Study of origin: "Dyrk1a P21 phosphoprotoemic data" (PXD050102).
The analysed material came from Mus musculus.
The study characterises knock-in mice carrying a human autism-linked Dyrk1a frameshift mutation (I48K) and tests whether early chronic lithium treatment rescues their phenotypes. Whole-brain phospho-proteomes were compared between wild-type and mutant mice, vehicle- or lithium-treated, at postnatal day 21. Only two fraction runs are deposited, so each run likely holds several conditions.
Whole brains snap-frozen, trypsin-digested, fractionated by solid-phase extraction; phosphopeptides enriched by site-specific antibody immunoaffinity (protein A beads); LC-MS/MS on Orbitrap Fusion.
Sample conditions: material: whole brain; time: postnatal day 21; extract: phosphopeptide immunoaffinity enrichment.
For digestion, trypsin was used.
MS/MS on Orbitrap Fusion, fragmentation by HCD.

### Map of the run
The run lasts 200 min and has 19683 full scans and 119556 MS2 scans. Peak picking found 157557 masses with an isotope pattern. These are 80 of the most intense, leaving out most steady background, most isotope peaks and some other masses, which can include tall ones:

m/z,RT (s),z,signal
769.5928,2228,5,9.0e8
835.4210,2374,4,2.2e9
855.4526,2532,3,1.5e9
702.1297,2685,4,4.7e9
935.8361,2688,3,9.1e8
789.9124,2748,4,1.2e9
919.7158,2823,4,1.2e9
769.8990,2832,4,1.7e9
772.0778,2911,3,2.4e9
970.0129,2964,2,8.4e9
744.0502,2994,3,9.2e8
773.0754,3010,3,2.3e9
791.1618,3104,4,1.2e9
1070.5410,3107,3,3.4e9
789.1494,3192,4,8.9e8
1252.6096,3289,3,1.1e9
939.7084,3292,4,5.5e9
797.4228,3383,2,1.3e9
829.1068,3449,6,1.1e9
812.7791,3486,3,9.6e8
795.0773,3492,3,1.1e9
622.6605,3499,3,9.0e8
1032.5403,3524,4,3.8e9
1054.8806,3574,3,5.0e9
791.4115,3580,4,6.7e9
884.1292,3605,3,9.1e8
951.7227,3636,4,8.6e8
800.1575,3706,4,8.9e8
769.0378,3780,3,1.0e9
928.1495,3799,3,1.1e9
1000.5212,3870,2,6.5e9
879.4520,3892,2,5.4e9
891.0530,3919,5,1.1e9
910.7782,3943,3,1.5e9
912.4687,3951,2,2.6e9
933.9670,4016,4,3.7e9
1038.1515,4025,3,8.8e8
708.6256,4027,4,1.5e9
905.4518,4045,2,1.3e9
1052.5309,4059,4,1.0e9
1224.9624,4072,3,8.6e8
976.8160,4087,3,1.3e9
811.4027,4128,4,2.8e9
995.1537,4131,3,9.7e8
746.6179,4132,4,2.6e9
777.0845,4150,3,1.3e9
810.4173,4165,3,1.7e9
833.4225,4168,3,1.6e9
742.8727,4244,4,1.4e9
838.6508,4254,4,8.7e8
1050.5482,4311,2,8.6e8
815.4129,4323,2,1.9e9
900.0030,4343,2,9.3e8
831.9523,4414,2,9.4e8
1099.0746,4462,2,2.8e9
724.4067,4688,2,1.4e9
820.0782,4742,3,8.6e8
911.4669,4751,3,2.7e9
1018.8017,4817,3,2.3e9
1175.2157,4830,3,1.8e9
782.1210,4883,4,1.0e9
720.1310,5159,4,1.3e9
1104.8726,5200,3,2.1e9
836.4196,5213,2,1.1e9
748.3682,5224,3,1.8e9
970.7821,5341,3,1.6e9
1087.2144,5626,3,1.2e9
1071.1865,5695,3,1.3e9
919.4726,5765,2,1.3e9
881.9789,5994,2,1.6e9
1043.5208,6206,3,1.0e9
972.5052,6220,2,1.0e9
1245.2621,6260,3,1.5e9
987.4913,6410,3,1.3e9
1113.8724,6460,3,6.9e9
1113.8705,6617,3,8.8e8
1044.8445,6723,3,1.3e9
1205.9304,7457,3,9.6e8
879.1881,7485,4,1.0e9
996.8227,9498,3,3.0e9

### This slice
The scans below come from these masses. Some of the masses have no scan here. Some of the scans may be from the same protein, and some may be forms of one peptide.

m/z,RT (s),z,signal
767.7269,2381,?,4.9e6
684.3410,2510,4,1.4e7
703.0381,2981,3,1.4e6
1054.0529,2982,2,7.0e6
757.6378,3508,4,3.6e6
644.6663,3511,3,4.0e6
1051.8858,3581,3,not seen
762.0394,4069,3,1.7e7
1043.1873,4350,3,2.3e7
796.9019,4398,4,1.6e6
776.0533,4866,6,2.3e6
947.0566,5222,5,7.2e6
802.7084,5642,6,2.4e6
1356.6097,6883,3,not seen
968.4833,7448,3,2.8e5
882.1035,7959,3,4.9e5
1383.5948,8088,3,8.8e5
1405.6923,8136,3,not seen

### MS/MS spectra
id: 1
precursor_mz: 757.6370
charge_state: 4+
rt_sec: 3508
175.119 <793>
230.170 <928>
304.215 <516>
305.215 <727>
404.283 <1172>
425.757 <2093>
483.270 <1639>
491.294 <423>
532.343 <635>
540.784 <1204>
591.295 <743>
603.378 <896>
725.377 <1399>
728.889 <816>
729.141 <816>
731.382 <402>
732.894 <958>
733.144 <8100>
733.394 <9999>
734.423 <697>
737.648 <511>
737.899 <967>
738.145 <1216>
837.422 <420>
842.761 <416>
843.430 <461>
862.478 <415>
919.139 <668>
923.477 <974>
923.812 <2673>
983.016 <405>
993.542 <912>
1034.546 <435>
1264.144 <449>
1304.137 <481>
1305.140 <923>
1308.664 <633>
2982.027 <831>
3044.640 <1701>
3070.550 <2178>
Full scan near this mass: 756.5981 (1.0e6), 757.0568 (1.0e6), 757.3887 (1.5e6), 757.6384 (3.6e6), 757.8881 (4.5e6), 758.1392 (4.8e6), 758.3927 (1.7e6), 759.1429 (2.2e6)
Assigned peaks: {"175.12": "y1+ +R", "304.22": "y2++ +K[TMTpro]", "425.76": "y4++ +NE", "483.27": "y5++ +D", "540.78": "y6++ +D", "404.28": "b1+ +[TMTpro]-V", "532.34": "b2+ +Q", "603.38": "b3+ +A", "734.42": "b4+ +M", "862.48": "b5+ +Q", "1034.55": "y12-H3PO4++", "983.02": "b12-H3PO4++", "733.14": "precursor-H3PO4++++", "305.22": "tag ion", "733.39": "precursor-H3PO4++++ iso1"}
Peptide: [TMTpro]-VQAMQIS[Phospho]EK[TMTpro]EDDDNEK[TMTpro]R
Reliability: 99%
Protein: Protein CDV3 (Cdv3, Q4VAA2)

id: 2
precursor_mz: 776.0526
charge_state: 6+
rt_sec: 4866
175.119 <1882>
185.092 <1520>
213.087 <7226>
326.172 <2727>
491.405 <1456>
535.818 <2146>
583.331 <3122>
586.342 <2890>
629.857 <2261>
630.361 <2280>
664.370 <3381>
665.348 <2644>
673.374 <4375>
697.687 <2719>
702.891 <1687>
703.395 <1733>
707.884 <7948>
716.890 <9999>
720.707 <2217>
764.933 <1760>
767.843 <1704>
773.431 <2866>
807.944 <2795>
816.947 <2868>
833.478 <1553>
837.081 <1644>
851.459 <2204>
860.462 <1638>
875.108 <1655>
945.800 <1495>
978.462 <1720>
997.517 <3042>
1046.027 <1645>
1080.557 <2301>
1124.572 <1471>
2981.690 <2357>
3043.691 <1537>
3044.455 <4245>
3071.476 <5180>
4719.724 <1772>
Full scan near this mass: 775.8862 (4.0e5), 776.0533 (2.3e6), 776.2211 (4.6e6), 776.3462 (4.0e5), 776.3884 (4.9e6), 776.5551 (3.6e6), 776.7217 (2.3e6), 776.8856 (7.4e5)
Assigned peaks: {"175.12": "y1+ +R", "583.33": "y5+", "833.48": "y7+ +HI", "997.52": "y14++", "665.35": "y14+++", "535.82": "b7++", "586.34": "b8++ +T", "629.86": "b9++ +S", "673.37": "b10++ +S", "716.89": "b11++ +S", "773.43": "b12++ +L", "816.95": "b13++ +S", "860.46": "b14++ +S", "1080.56": "y16-H3PO4++", "664.37": "b10-H2O++", "707.88": "b11-H2O++", "807.94": "b13-H2O++", "851.46": "b14-H2O++", "185.09": "internal-PS", "213.09": "internal-PD", "326.17": "internal-PDI", "630.36": "b9++ iso1"}
Peptide: [TMTpro]-RPPSQSLTSSSLSSPDIFDSPS[Phospho]PEEDK[TMTpro]EEHISLAHR
Reliability: 70%
Lower-ranked matches: [TMTpro]-RPPSQSLTSSSLSSPDIFDS[Phospho]PSPEEDK[TMTpro]EEHISLAHR (confidence 10%); [TMTpro]-RPPSQSLTSSSLSS[Phospho]PDIFDSPSPEEDK[TMTpro]EEHISLAHR (confidence 5%)
These differ only in where the modification sits.
Protein: SH3 domain-containing kinase-binding protein 1 (Sh3kbp1, Q8R550)

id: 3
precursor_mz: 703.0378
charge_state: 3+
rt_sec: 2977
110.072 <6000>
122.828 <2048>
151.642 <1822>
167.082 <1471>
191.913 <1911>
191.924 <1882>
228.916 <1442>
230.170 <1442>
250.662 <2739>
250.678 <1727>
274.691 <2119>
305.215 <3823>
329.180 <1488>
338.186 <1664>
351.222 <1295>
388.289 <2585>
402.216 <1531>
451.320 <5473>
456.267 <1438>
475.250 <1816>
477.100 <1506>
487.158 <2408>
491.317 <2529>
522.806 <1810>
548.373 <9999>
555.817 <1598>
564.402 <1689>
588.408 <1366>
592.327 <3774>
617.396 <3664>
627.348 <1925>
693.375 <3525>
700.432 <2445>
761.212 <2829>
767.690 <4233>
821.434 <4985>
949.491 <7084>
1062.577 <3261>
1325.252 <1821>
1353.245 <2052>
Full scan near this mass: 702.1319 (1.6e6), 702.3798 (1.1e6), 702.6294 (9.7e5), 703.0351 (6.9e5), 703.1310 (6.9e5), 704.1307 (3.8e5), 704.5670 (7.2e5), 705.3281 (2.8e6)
Assigned peaks: {"451.32": "y1+ +K[TMTpro]", "548.37": "y2+ +P", "274.69": "y2++", "592.33": "b3+ +[TMTpro]-EGT", "693.38": "b4+ +T", "821.43": "b5+ +Q", "949.49": "b6+ +Q", "1062.58": "b7+ +L", "617.40": "y3-H3PO4+", "305.22": "tag ion"}
Peptide: [TMTpro]-EGTTQQLQTTS[Phospho]PK[TMTpro]
Reliability: 95%
Protein: RNA-binding protein 26 (Rbm26, Q6NZN0)

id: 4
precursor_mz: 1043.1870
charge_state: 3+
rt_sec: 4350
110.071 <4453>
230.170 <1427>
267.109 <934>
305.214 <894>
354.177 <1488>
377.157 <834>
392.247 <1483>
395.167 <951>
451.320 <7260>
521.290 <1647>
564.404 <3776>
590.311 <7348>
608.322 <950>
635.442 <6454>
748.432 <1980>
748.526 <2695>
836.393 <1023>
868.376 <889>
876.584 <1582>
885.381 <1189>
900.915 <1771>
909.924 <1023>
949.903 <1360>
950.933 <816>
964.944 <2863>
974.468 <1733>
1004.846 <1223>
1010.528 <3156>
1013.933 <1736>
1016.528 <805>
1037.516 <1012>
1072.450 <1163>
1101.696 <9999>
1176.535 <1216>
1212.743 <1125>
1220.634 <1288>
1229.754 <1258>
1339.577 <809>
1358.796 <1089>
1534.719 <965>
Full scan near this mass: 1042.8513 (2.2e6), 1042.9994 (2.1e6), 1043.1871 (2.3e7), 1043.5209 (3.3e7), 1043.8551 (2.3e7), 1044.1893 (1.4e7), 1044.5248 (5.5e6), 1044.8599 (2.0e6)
Assigned peaks: {"451.32": "y1+ +K[TMTpro]", "564.40": "y2+ +I", "635.44": "y3+ +A", "748.53": "y4+ +I", "876.58": "y5+ +Q", "1101.70": "y7+ +PQ", "1229.75": "y8+ +Q", "1358.80": "y9+ +E", "748.43": "y10++ +H", "1220.63": "y20++", "392.25": "b1+ +[TMTpro]-S", "521.29": "b2+ +E", "1072.45": "b7+", "885.38": "b14++", "949.90": "b15++ +E", "1013.93": "b16++ +Q", "590.31": "b3-H3PO4+", "868.38": "b5-H2O+", "974.47": "b7-H3PO4+", "1176.54": "b9-H3PO4+", "1534.72": "b13-H3PO4+", "836.39": "b14-H3PO4++", "900.92": "b15-H3PO4++", "964.94": "b16-H3PO4++", "1010.53": "precursor-H3PO4+++", "1037.52": "precursor-NH3+++", "267.11": "internal-HE", "354.18": "internal-QPQ", "377.16": "internal-HEQ-H2O", "395.17": "internal-HEQ", "110.07": "H immonium", "305.21": "tag ion"}
Peptide: [TMTpro]-SES[Phospho]PTADSDASSLHEQPQQIAIK[TMTpro]
Reliability: 95%
Lower-ranked matches: [TMTpro]-SESPT[Phospho]ADSDASSLHEQPQQIAIK[TMTpro] (confidence 5%)
These differ only in where the modification sits.
Protein: Microfibrillar-associated protein 3-like (Mfap3l, Q9D3X9)

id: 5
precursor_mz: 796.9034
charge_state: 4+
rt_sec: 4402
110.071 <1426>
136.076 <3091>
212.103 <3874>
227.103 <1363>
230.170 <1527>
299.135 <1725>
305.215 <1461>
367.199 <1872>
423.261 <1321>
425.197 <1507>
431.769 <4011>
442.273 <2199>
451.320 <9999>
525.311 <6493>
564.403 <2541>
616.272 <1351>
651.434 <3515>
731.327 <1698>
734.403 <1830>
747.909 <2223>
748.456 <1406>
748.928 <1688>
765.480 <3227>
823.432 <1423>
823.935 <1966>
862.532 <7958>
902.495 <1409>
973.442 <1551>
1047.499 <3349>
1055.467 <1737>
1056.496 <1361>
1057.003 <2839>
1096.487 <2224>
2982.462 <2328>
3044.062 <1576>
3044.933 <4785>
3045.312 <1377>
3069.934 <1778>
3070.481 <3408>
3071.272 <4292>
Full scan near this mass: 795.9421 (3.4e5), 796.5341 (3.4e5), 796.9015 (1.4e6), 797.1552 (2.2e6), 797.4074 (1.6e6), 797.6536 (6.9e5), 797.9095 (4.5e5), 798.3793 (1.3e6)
Assigned peaks: {"451.32": "y1+ +K[TMTpro]", "564.40": "y2+ +L", "651.43": "y3+ +S", "765.48": "y4+ +N", "862.53": "y5+ +P", "431.77": "y5++", "442.27": "b1+ +[TMTpro]-H", "425.20": "b4++ +T[Phospho]PE", "616.27": "b13+++", "973.44": "b14++ +V", "748.46": "y4-NH3+", "423.26": "y5-NH3++", "525.31": "b2-H3PO4+", "1056.50": "b16-H3PO4++", "1096.49": "b16-H2O++", "212.10": "internal-PN", "227.10": "internal-PE", "299.14": "internal-PNS", "110.07": "H immonium", "136.08": "Y immonium", "305.22": "tag ion", "1057.00": "b16-H3PO4++ iso1"}
Peptide: [TMTpro]-HT[Phospho]PEGQEAPDRDEVYTIPNSLK[TMTpro]
Reliability: 99%
Protein: Microfibrillar-associated protein 3-like (Mfap3l, Q9D3X9)

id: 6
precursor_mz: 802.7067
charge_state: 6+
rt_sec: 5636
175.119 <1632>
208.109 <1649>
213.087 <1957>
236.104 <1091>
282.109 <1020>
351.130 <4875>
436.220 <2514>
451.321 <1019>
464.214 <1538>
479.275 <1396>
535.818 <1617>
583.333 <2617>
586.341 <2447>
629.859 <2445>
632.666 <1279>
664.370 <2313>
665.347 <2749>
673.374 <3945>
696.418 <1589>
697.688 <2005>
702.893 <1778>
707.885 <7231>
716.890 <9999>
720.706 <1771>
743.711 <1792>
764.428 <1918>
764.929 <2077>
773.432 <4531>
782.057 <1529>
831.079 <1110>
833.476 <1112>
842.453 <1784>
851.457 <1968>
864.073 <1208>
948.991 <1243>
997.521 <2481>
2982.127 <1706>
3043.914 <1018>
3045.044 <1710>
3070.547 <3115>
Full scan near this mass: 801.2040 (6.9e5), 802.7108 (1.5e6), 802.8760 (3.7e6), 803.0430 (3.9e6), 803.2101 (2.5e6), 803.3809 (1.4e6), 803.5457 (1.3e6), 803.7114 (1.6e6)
Assigned peaks: {"175.12": "y1+ +R", "583.33": "y5+", "696.42": "y6+ +I", "833.48": "y7+ +H", "997.52": "y14++", "665.35": "y14+++", "479.28": "b6++", "535.82": "b7++ +L", "586.34": "b8++ +T", "629.86": "b9++ +S", "673.37": "b10++ +S", "716.89": "b11++ +S", "773.43": "b12++ +L", "664.37": "b10-H2O++", "707.89": "b11-H2O++", "764.43": "b12-H2O++", "851.46": "b14-H3PO4++", "213.09": "internal-PD", "764.93": "b12-H2O++ iso1"}
Peptide: [TMTpro]-RPPSQSLTSSSLSS[Phospho]PDIFDS[Phospho]PS[Phospho]PEEDK[TMTpro]EEHISLAHR
Reliability: 60%
Lower-ranked matches: [TMTpro]-RPPSQSLTSSS[Phospho]LSSPDIFDS[Phospho]PS[Phospho]PEEDK[TMTpro]EEHISLAHR (confidence 10%); another sequence or form (confidence 30%)
These differ only in where the modification sits.
Protein: SH3 domain-containing kinase-binding protein 1 (Sh3kbp1, Q8R550), if the peptide is right

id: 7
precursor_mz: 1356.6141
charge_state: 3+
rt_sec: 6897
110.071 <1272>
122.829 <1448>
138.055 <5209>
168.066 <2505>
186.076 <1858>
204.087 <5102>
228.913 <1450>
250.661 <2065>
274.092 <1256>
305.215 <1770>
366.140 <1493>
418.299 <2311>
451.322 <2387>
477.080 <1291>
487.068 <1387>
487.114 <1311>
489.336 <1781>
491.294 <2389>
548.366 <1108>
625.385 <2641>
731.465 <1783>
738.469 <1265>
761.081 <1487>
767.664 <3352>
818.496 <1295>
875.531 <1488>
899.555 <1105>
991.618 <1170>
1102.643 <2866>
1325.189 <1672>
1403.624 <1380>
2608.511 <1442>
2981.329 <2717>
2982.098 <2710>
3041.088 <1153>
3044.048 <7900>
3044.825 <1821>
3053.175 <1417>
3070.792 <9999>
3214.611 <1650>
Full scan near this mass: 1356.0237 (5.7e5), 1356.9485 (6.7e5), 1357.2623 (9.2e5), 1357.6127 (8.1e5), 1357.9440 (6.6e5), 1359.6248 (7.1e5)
Assigned peaks: {"451.32": "y1+ +K[TMTpro]", "625.39": "y3+ +SS", "738.47": "y4+ +L", "875.53": "y5+ +H", "418.30": "b1+ +[TMTpro]-I", "489.34": "b2+ +A", "731.47": "b4+ +LE", "818.50": "b5+ +S", "1102.64": "b8+ +VGQ", "899.56": "b6-H2O+", "110.07": "H immonium", "305.22": "tag ion"}
Peptide: [TMTpro]-IALESVGQPEEQM[Oxidation]ESGNC[Carbamidomethyl]S[Phospho]GGDDDWTHLSSK[TMTpro]
Reliability: 35%
Lower-ranked matches: [TMTpro]-IALESVGQPEEQM[Oxidation]ES[Phospho]GNC[Carbamidomethyl]SGGDDDWTHLSSK[TMTpro] (confidence 35%); [TMTpro]-IALESVGQPEEQM[Oxidation]ESGNC[Carbamidomethyl]SGGDDDWT[Phospho]HLSSK[TMTpro] (confidence 15%)
These differ only in where the modification sits.
Protein: Sequestosome-1 (Sqstm1, Q64337)

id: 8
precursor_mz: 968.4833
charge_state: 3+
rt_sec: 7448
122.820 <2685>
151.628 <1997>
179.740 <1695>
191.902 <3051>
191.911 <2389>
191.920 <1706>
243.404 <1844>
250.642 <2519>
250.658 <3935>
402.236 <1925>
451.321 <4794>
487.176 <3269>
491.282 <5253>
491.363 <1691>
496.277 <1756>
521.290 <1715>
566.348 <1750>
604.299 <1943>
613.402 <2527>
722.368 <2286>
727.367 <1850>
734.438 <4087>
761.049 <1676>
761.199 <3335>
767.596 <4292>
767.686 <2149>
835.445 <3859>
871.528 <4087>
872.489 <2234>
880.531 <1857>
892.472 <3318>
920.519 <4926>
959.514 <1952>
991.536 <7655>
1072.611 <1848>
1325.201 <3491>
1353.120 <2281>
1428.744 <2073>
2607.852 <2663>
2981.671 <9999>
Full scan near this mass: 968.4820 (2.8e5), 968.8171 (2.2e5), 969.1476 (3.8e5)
Assigned peaks: {"451.32": "y1+ +K[TMTpro]", "566.35": "y2+ +D", "734.44": "y4+ +PA", "521.29": "b2+ +[TMTpro]-SE", "722.37": "b5+ +SGG", "835.45": "b6+ +L", "892.47": "b7+ +G", "991.54": "b8+ +V", "402.24": "y5-H3PO4++"}
Peptide: [TMTpro]-SESGGLGVSM[Oxidation]VEYVLSSS[Phospho]PADK[TMTpro]
Reliability: 70%
Lower-ranked matches: [TMTpro]-SESGGLGVSM[Oxidation]VEYVLSS[Phospho]SPADK[TMTpro] (confidence 10%); [TMTpro]-SESGGLGVSM[Oxidation]VEYVLS[Phospho]SSPADK[TMTpro] (confidence 10%); another sequence or form (confidence 10%)
These differ only in where the modification sits.
Protein: Pumilio homolog 2 (Pum2, Q80U58)

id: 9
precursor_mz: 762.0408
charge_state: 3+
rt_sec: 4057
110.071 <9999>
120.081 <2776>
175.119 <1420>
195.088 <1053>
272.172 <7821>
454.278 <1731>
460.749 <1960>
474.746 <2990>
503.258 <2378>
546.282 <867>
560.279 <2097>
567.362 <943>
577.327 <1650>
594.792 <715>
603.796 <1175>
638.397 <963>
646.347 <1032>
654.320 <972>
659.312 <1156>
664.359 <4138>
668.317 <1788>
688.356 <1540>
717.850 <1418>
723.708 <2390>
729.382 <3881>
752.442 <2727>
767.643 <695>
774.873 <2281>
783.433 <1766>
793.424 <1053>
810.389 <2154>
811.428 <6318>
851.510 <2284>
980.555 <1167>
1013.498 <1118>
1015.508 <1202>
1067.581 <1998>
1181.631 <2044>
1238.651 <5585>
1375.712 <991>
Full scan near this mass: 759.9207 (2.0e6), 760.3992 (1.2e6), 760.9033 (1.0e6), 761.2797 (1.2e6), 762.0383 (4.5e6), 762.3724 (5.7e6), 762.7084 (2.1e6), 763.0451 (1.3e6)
Assigned peaks: {"175.12": "y1+ +R", "272.17": "y2+ +P", "577.33": "b3+ +[TMTpro]-SGQ", "664.36": "b4+ +S", "811.43": "b5+ +F", "474.75": "b6++ +H", "503.26": "b7++ +G", "560.28": "b8++ +N", "603.80": "b9++ +S", "668.32": "b10++ +E", "717.85": "b11++ +V", "774.87": "b12++ +N", "810.39": "b13++ +A", "454.28": "y4-H3PO4+", "567.36": "y5-H3PO4+", "638.40": "y6-H3PO4+", "752.44": "y7-H3PO4+", "851.51": "y8-H3PO4+", "980.56": "y9-H3PO4+", "1067.58": "y10-H3PO4+", "1181.63": "y11-H3PO4+", "1238.65": "y12-H3PO4+", "1375.71": "y13-H3PO4+", "688.36": "y13-H3PO4++", "646.35": "b4-H2O+", "793.42": "b5-H2O+", "594.79": "b9-H2O++", "659.31": "b10-H2O++", "783.43": "a5+", "729.38": "precursor-H3PO4+++", "195.09": "internal-HG", "110.07": "H immonium", "120.08": "F immonium"}
Peptide: [TMTpro]-SGQSFHGNSEVNAILS[Phospho]PR
Reliability: 99%
Protein: Pumilio homolog 2 (Pum2, Q80U58)

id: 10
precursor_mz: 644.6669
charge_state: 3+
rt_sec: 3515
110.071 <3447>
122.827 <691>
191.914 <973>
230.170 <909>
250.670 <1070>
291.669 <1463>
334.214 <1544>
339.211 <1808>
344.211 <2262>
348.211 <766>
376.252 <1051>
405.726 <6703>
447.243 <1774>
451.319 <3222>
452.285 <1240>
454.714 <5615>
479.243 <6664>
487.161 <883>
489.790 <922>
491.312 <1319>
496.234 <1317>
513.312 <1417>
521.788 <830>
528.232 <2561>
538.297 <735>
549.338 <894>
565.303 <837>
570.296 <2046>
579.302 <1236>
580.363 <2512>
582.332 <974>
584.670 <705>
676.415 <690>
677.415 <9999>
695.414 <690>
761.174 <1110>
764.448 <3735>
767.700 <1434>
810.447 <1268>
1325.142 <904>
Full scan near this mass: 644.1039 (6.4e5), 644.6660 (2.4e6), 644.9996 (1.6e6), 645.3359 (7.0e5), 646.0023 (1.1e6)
Assigned peaks: {"451.32": "y1+ +K[TMTpro]", "580.36": "y2+ +E", "677.42": "y3+ +P", "339.21": "y3++", "764.45": "y4+ +S", "570.30": "y7++ +DM[Oxidation]L", "376.25": "b1+ +[TMTpro]-A", "513.31": "b2+ +H", "454.71": "b5++ +S[Phospho]LD", "528.23": "b6++ +M[Oxidation]", "582.33": "b3-H3PO4+", "291.67": "b3-H3PO4++", "695.41": "b4-H3PO4+", "348.21": "b4-H3PO4++", "810.45": "b5-H3PO4+", "405.73": "b5-H3PO4++", "479.24": "b6-H3PO4++", "579.30": "b8-H3PO4++", "110.07": "H immonium"}
Peptide: [TMTpro]-AHS[Phospho]LDM[Oxidation]LSPEK[TMTpro]
Reliability: 99%
Protein: Potassium channel subfamily K member 10 (Kcnk10, Q8BUW1)

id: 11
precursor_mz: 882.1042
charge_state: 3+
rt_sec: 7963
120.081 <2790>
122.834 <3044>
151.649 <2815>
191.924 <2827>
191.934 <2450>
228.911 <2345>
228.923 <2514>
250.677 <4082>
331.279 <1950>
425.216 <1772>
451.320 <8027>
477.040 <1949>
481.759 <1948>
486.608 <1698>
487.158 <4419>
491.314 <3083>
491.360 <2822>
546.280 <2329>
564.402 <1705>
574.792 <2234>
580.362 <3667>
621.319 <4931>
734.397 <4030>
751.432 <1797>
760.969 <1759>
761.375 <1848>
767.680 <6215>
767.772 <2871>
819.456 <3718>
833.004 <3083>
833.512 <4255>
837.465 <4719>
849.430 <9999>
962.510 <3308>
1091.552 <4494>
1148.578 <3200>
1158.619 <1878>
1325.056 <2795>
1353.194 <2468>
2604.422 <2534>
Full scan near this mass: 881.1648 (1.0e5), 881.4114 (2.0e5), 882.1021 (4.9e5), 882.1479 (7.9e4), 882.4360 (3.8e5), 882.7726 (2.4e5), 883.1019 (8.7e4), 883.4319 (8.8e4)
Assigned peaks: {"451.32": "y1+ +K[TMTpro]", "580.36": "y2+ +E", "761.38": "y3+ +T[Phospho]", "621.32": "b3+ +[TMTpro]-SND", "734.40": "b4+ +I", "849.43": "b5+ +D", "962.51": "b6+ +L", "1091.55": "b7+ +E", "1148.58": "b8+ +G", "837.47": "y5-H3PO4+", "120.08": "F immonium"}
Peptide: [TMTpro]-SNDIDLEGFDSVISST[Phospho]EK[TMTpro]
Reliability: 70%
Lower-ranked matches: [TMTpro]-SNDIDLEGFDSVISS[Phospho]TEK[TMTpro] (confidence 15%); [TMTpro]-SNDIDLEGFDSVIS[Phospho]STEK[TMTpro] (confidence 10%)
These differ only in where the modification sits.
Protein: SH3 domain-containing kinase-binding protein 1 (Sh3kbp1, Q8R550)

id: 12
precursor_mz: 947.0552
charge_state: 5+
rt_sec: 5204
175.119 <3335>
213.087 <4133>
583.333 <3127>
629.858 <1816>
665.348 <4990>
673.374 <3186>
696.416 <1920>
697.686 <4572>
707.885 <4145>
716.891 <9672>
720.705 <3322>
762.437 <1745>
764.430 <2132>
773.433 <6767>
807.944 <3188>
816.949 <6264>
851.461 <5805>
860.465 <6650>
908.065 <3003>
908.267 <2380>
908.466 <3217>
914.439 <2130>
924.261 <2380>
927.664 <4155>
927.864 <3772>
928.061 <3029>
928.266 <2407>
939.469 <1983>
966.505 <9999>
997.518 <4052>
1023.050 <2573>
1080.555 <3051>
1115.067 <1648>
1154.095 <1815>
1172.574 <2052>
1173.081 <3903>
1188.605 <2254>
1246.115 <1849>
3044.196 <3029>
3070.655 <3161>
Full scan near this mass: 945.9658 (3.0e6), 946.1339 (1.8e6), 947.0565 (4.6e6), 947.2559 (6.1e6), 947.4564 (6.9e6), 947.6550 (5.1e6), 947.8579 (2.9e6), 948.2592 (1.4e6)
Assigned peaks: {"175.12": "y1+ +R", "583.33": "y5+", "696.42": "y6+ +I", "762.44": "y10++", "997.52": "y14++", "665.35": "y14+++", "629.86": "b9++", "673.37": "b10++ +S", "716.89": "b11++ +S", "773.43": "b12++ +L", "816.95": "b13++ +S", "860.47": "b14++ +S", "966.51": "b16++ +PD", "1023.05": "b17++ +I", "1154.10": "b19++ +FD", "1080.56": "y16-H3PO4++", "707.89": "b11-H2O++", "764.43": "b12-H2O++", "807.94": "b13-H2O++", "851.46": "b14-H2O++", "1188.61": "b20-H3PO4++", "213.09": "internal-PD"}
Peptide: [TMTpro]-RPPSQSLTSSSLSSPDIFDS[Phospho]PS[Phospho]PEEDK[TMTpro]EEHISLAHR
Reliability: 90%
Protein: SH3 domain-containing kinase-binding protein 1 (Sh3kbp1, Q8R550)

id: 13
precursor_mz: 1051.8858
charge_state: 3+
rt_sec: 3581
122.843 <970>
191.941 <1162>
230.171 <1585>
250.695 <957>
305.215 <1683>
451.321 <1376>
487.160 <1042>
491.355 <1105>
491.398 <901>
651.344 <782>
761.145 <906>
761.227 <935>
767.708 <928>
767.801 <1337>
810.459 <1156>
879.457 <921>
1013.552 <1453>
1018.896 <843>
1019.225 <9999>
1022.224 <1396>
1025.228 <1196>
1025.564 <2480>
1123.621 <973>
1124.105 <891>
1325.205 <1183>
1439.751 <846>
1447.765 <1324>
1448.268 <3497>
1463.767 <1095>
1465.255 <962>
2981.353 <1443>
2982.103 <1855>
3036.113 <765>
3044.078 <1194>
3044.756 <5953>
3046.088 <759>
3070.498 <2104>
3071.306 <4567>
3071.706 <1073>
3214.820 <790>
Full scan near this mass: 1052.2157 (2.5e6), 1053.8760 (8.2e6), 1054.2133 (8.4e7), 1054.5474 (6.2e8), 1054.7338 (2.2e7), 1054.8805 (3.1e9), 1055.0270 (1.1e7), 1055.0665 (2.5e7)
Assigned peaks: {"451.32": "y1+ +K[TMTpro]", "810.46": "y4+ +ETE", "651.34": "b3-H3PO4+", "879.46": "b5-H3PO4+", "1123.62": "b11-H3PO4++", "1019.23": "precursor-H3PO4+++", "305.22": "tag ion"}
Peptide: [TMTpro]-NYS[Phospho]LDEEK[TMTpro]K[TMTpro]EDETEK[TMTpro]
Reliability: 65%
Lower-ranked matches: another sequence or form (confidence 35%)
Protein: Potassium channel subfamily K member 10 (Kcnk10, Q8BUW1), if the peptide is right

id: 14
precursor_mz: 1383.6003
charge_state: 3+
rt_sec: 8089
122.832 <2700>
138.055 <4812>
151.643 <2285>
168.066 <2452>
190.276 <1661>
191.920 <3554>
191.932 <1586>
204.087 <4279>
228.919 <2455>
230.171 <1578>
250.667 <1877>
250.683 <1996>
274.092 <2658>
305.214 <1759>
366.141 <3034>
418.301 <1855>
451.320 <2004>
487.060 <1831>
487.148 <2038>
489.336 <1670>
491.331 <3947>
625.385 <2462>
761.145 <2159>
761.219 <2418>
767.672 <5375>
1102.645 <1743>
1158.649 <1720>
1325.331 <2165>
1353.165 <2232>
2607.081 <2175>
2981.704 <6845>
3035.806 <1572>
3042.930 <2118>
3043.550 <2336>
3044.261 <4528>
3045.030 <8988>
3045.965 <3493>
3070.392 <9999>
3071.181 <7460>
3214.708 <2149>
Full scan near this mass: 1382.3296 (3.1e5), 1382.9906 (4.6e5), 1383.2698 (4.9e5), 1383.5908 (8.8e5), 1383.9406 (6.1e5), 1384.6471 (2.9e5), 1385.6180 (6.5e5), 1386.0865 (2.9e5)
Assigned peaks: {"451.32": "y1+ +K[TMTpro]", "625.39": "y3+ +SS", "418.30": "b1+ +[TMTpro]-I", "489.34": "b2+ +A", "1102.65": "b8+", "305.21": "tag ion"}
Peptide: [TMTpro]-IALESVGQPEEQM[Oxidation]ES[Phospho]GNC[Carbamidomethyl]SGGDDDWT[Phospho]HLSSK[TMTpro] via the M+1 peak
Reliability: 15%
Lower-ranked matches: [TMTpro]-IALESVGQPEEQM[Oxidation]ESGNC[Carbamidomethyl]S[Phospho]GGDDDWT[Phospho]HLSSK[TMTpro] via the M+1 peak (confidence 15%); [TMTpro]-IALESVGQPEEQM[Oxidation]ESGNC[Carbamidomethyl]SGGDDDWTHLS[Phospho]S[Phospho]K[TMTpro] via the M+1 peak (confidence 5%); another sequence or form (confidence 65%)
These differ only in where the modification sits.
Protein: Sequestosome-1 (Sqstm1, Q64337), if the peptide is right

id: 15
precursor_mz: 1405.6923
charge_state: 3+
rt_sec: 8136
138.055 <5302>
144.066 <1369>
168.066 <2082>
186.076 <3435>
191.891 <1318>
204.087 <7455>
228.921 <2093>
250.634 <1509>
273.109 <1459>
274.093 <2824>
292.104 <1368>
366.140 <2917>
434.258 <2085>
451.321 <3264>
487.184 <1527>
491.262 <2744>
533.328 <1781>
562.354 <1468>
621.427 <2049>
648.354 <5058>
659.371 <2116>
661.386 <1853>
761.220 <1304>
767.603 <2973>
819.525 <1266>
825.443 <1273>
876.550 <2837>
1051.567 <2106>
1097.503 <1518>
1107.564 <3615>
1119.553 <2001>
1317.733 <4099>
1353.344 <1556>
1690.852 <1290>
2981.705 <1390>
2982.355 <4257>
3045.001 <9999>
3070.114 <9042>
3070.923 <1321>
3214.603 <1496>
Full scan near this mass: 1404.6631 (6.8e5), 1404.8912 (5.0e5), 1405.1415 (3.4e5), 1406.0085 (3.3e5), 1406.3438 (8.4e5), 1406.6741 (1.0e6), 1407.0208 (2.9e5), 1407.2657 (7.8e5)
Assigned peaks: {"451.32": "y1+ +K[TMTpro]", "621.43": "y3+ +GL", "819.53": "y5+ +PT", "876.55": "y6+ +G", "1317.73": "y10+", "659.37": "y10++", "434.26": "b1+ +[TMTpro]-E", "533.33": "b2+ +V", "648.35": "b3+ +D", "1119.55": "b8+"}
Peptide: [TMTpro]-EVDPSTGELQS[Phospho]LQMPESEGPSSLDPSQEGPTGLK[TMTpro]
Reliability: 30%
Lower-ranked matches: [TMTpro]-EVDPSTGELQSLQMPESEGPSS[Phospho]LDPSQEGPTGLK[TMTpro] (confidence 20%); [TMTpro]-EVDPSTGELQSLQMPESEGPS[Phospho]SLDPSQEGPTGLK[TMTpro] (confidence 20%); [TMTpro]-EVDPSTGELQSLQMPES[Phospho]EGPSSLDPSQEGPTGLK[TMTpro] (confidence 20%)
These differ only in where the modification sits.
Protein: Sequestosome-1 (Sqstm1, Q64337)

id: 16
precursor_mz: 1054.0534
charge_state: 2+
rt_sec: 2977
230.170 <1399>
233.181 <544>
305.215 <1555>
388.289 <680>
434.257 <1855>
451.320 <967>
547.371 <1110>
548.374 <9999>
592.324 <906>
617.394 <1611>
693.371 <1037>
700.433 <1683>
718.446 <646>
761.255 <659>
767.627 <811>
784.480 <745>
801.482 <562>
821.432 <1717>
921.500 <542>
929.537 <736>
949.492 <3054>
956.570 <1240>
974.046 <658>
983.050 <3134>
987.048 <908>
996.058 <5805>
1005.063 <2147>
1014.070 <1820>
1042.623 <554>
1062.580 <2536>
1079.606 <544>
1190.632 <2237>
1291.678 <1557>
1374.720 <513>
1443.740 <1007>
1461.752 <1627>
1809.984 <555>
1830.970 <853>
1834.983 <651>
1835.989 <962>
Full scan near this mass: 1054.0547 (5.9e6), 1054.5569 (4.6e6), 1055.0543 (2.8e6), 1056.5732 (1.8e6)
Same neutral mass as scan 3, in a different charge state and at about the same time. Recurring here: that scan's b3+, b4+, b5+, b6+, b7+, y1+ and y2+.
Assigned peaks: {"451.32": "y1+ +K[TMTpro]", "548.37": "y2+ +P", "434.26": "b1+ +[TMTpro]-E", "592.32": "b3+ +GT", "693.37": "b4+ +T", "821.43": "b5+ +Q", "949.49": "b6+ +Q", "1062.58": "b7+ +L", "1190.63": "b8+ +Q", "1291.68": "b9+ +T", "617.39": "y3-H3PO4+", "718.45": "y4-H3PO4+", "1374.72": "b10-H2O+", "1461.75": "b11-H3PO4+", "921.50": "a6+", "1005.06": "precursor-H3PO4++", "305.22": "tag ion"}
Peptide: [TMTpro]-EGTTQQLQTTS[Phospho]PK[TMTpro]
Reliability: 98%
Protein: RNA-binding protein 26 (Rbm26, Q6NZN0)

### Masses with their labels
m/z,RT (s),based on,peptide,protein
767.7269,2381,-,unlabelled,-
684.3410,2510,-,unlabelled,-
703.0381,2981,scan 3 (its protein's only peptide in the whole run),[TMTpro]-EGTTQQLQTTS[Phospho]PK[TMTpro],Rbm26 (rests on one peptide)
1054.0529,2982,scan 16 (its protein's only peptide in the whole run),[TMTpro]-EGTTQQLQTTS[Phospho]PK[TMTpro],Rbm26 (rests on one peptide)
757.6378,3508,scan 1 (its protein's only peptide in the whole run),[TMTpro]-VQAMQIS[Phospho]EK[TMTpro]EDDDNEK[TMTpro]R,Cdv3 (rests on one peptide)
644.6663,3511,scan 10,[TMTpro]-AHS[Phospho]LDM[Oxidation]LSPEK[TMTpro],Kcnk10
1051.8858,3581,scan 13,[TMTpro]-NYS[Phospho]LDEEK[TMTpro]K[TMTpro]EDETEK[TMTpro] (uncertain),"Kcnk10, if the peptide is right"
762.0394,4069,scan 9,[TMTpro]-SGQSFHGNSEVNAILS[Phospho]PR,Pum2
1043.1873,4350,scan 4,[TMTpro]-SES[Phospho]PTADSDASSLHEQPQQIAIK[TMTpro] (site uncertain),Mfap3l
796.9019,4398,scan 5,[TMTpro]-HT[Phospho]PEGQEAPDRDEVYTIPNSLK[TMTpro],Mfap3l
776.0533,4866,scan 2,[TMTpro]-RPPSQSLTSSSLSSPDIFDSPS[Phospho]PEEDK[TMTpro]EEHISLAHR (site uncertain),Sh3kbp1
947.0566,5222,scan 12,[TMTpro]-RPPSQSLTSSSLSSPDIFDS[Phospho]PS[Phospho]PEEDK[TMTpro]EEHISLAHR,Sh3kbp1
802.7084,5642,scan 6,[TMTpro]-RPPSQSLTSSSLSS[Phospho]PDIFDS[Phospho]PS[Phospho]PEEDK[TMTpro]EEHISLAHR (uncertain),"Sh3kbp1, if the peptide is right"
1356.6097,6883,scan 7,[TMTpro]-IALESVGQPEEQM[Oxidation]ESGNC[Carbamidomethyl]S[Phospho]GGDDDWTHLSSK[TMTpro] (site uncertain),Sqstm1
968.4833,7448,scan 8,[TMTpro]-SESGGLGVSM[Oxidation]VEYVLSSS[Phospho]PADK[TMTpro] (site uncertain),Pum2
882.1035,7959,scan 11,[TMTpro]-SNDIDLEGFDSVISST[Phospho]EK[TMTpro] (site uncertain),Sh3kbp1
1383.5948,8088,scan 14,[TMTpro]-IALESVGQPEEQM[Oxidation]ES[Phospho]GNC[Carbamidomethyl]SGGDDDWT[Phospho]HLSSK[TMTpro] via the M+1 peak (only a guess),"Sqstm1, if the peptide is right"
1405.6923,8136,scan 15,[TMTpro]-EVDPSTGELQS[Phospho]LQMPESEGPSSLDPSQEGPTGLK[TMTpro] (site uncertain),Sqstm1

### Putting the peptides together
- Scans 2, 11 and 12: 2 peptides of SH3 domain-containing kinase-binding protein 1 (Sh3kbp1, Q8R550). These scans cover residues 502-519 and 534-569 of its 709 residues. Scan 6 may belong here too.
- Scans 4 and 5: 2 peptides of Microfibrillar-associated protein 3-like (Mfap3l, Q9D3X9). These scans cover residues 273-294 and 296-318 of its 409 residues.
- Scans 7 and 15: 2 peptides of Sequestosome-1 (Sqstm1, Q64337). These scans cover residues 316-380 of its 442 residues. Scan 14 may belong here too.
- Scans 8 and 9: 2 peptides of Pumilio homolog 2 (Pum2, Q80U58). These scans cover residues 67-106 of its 1066 residues.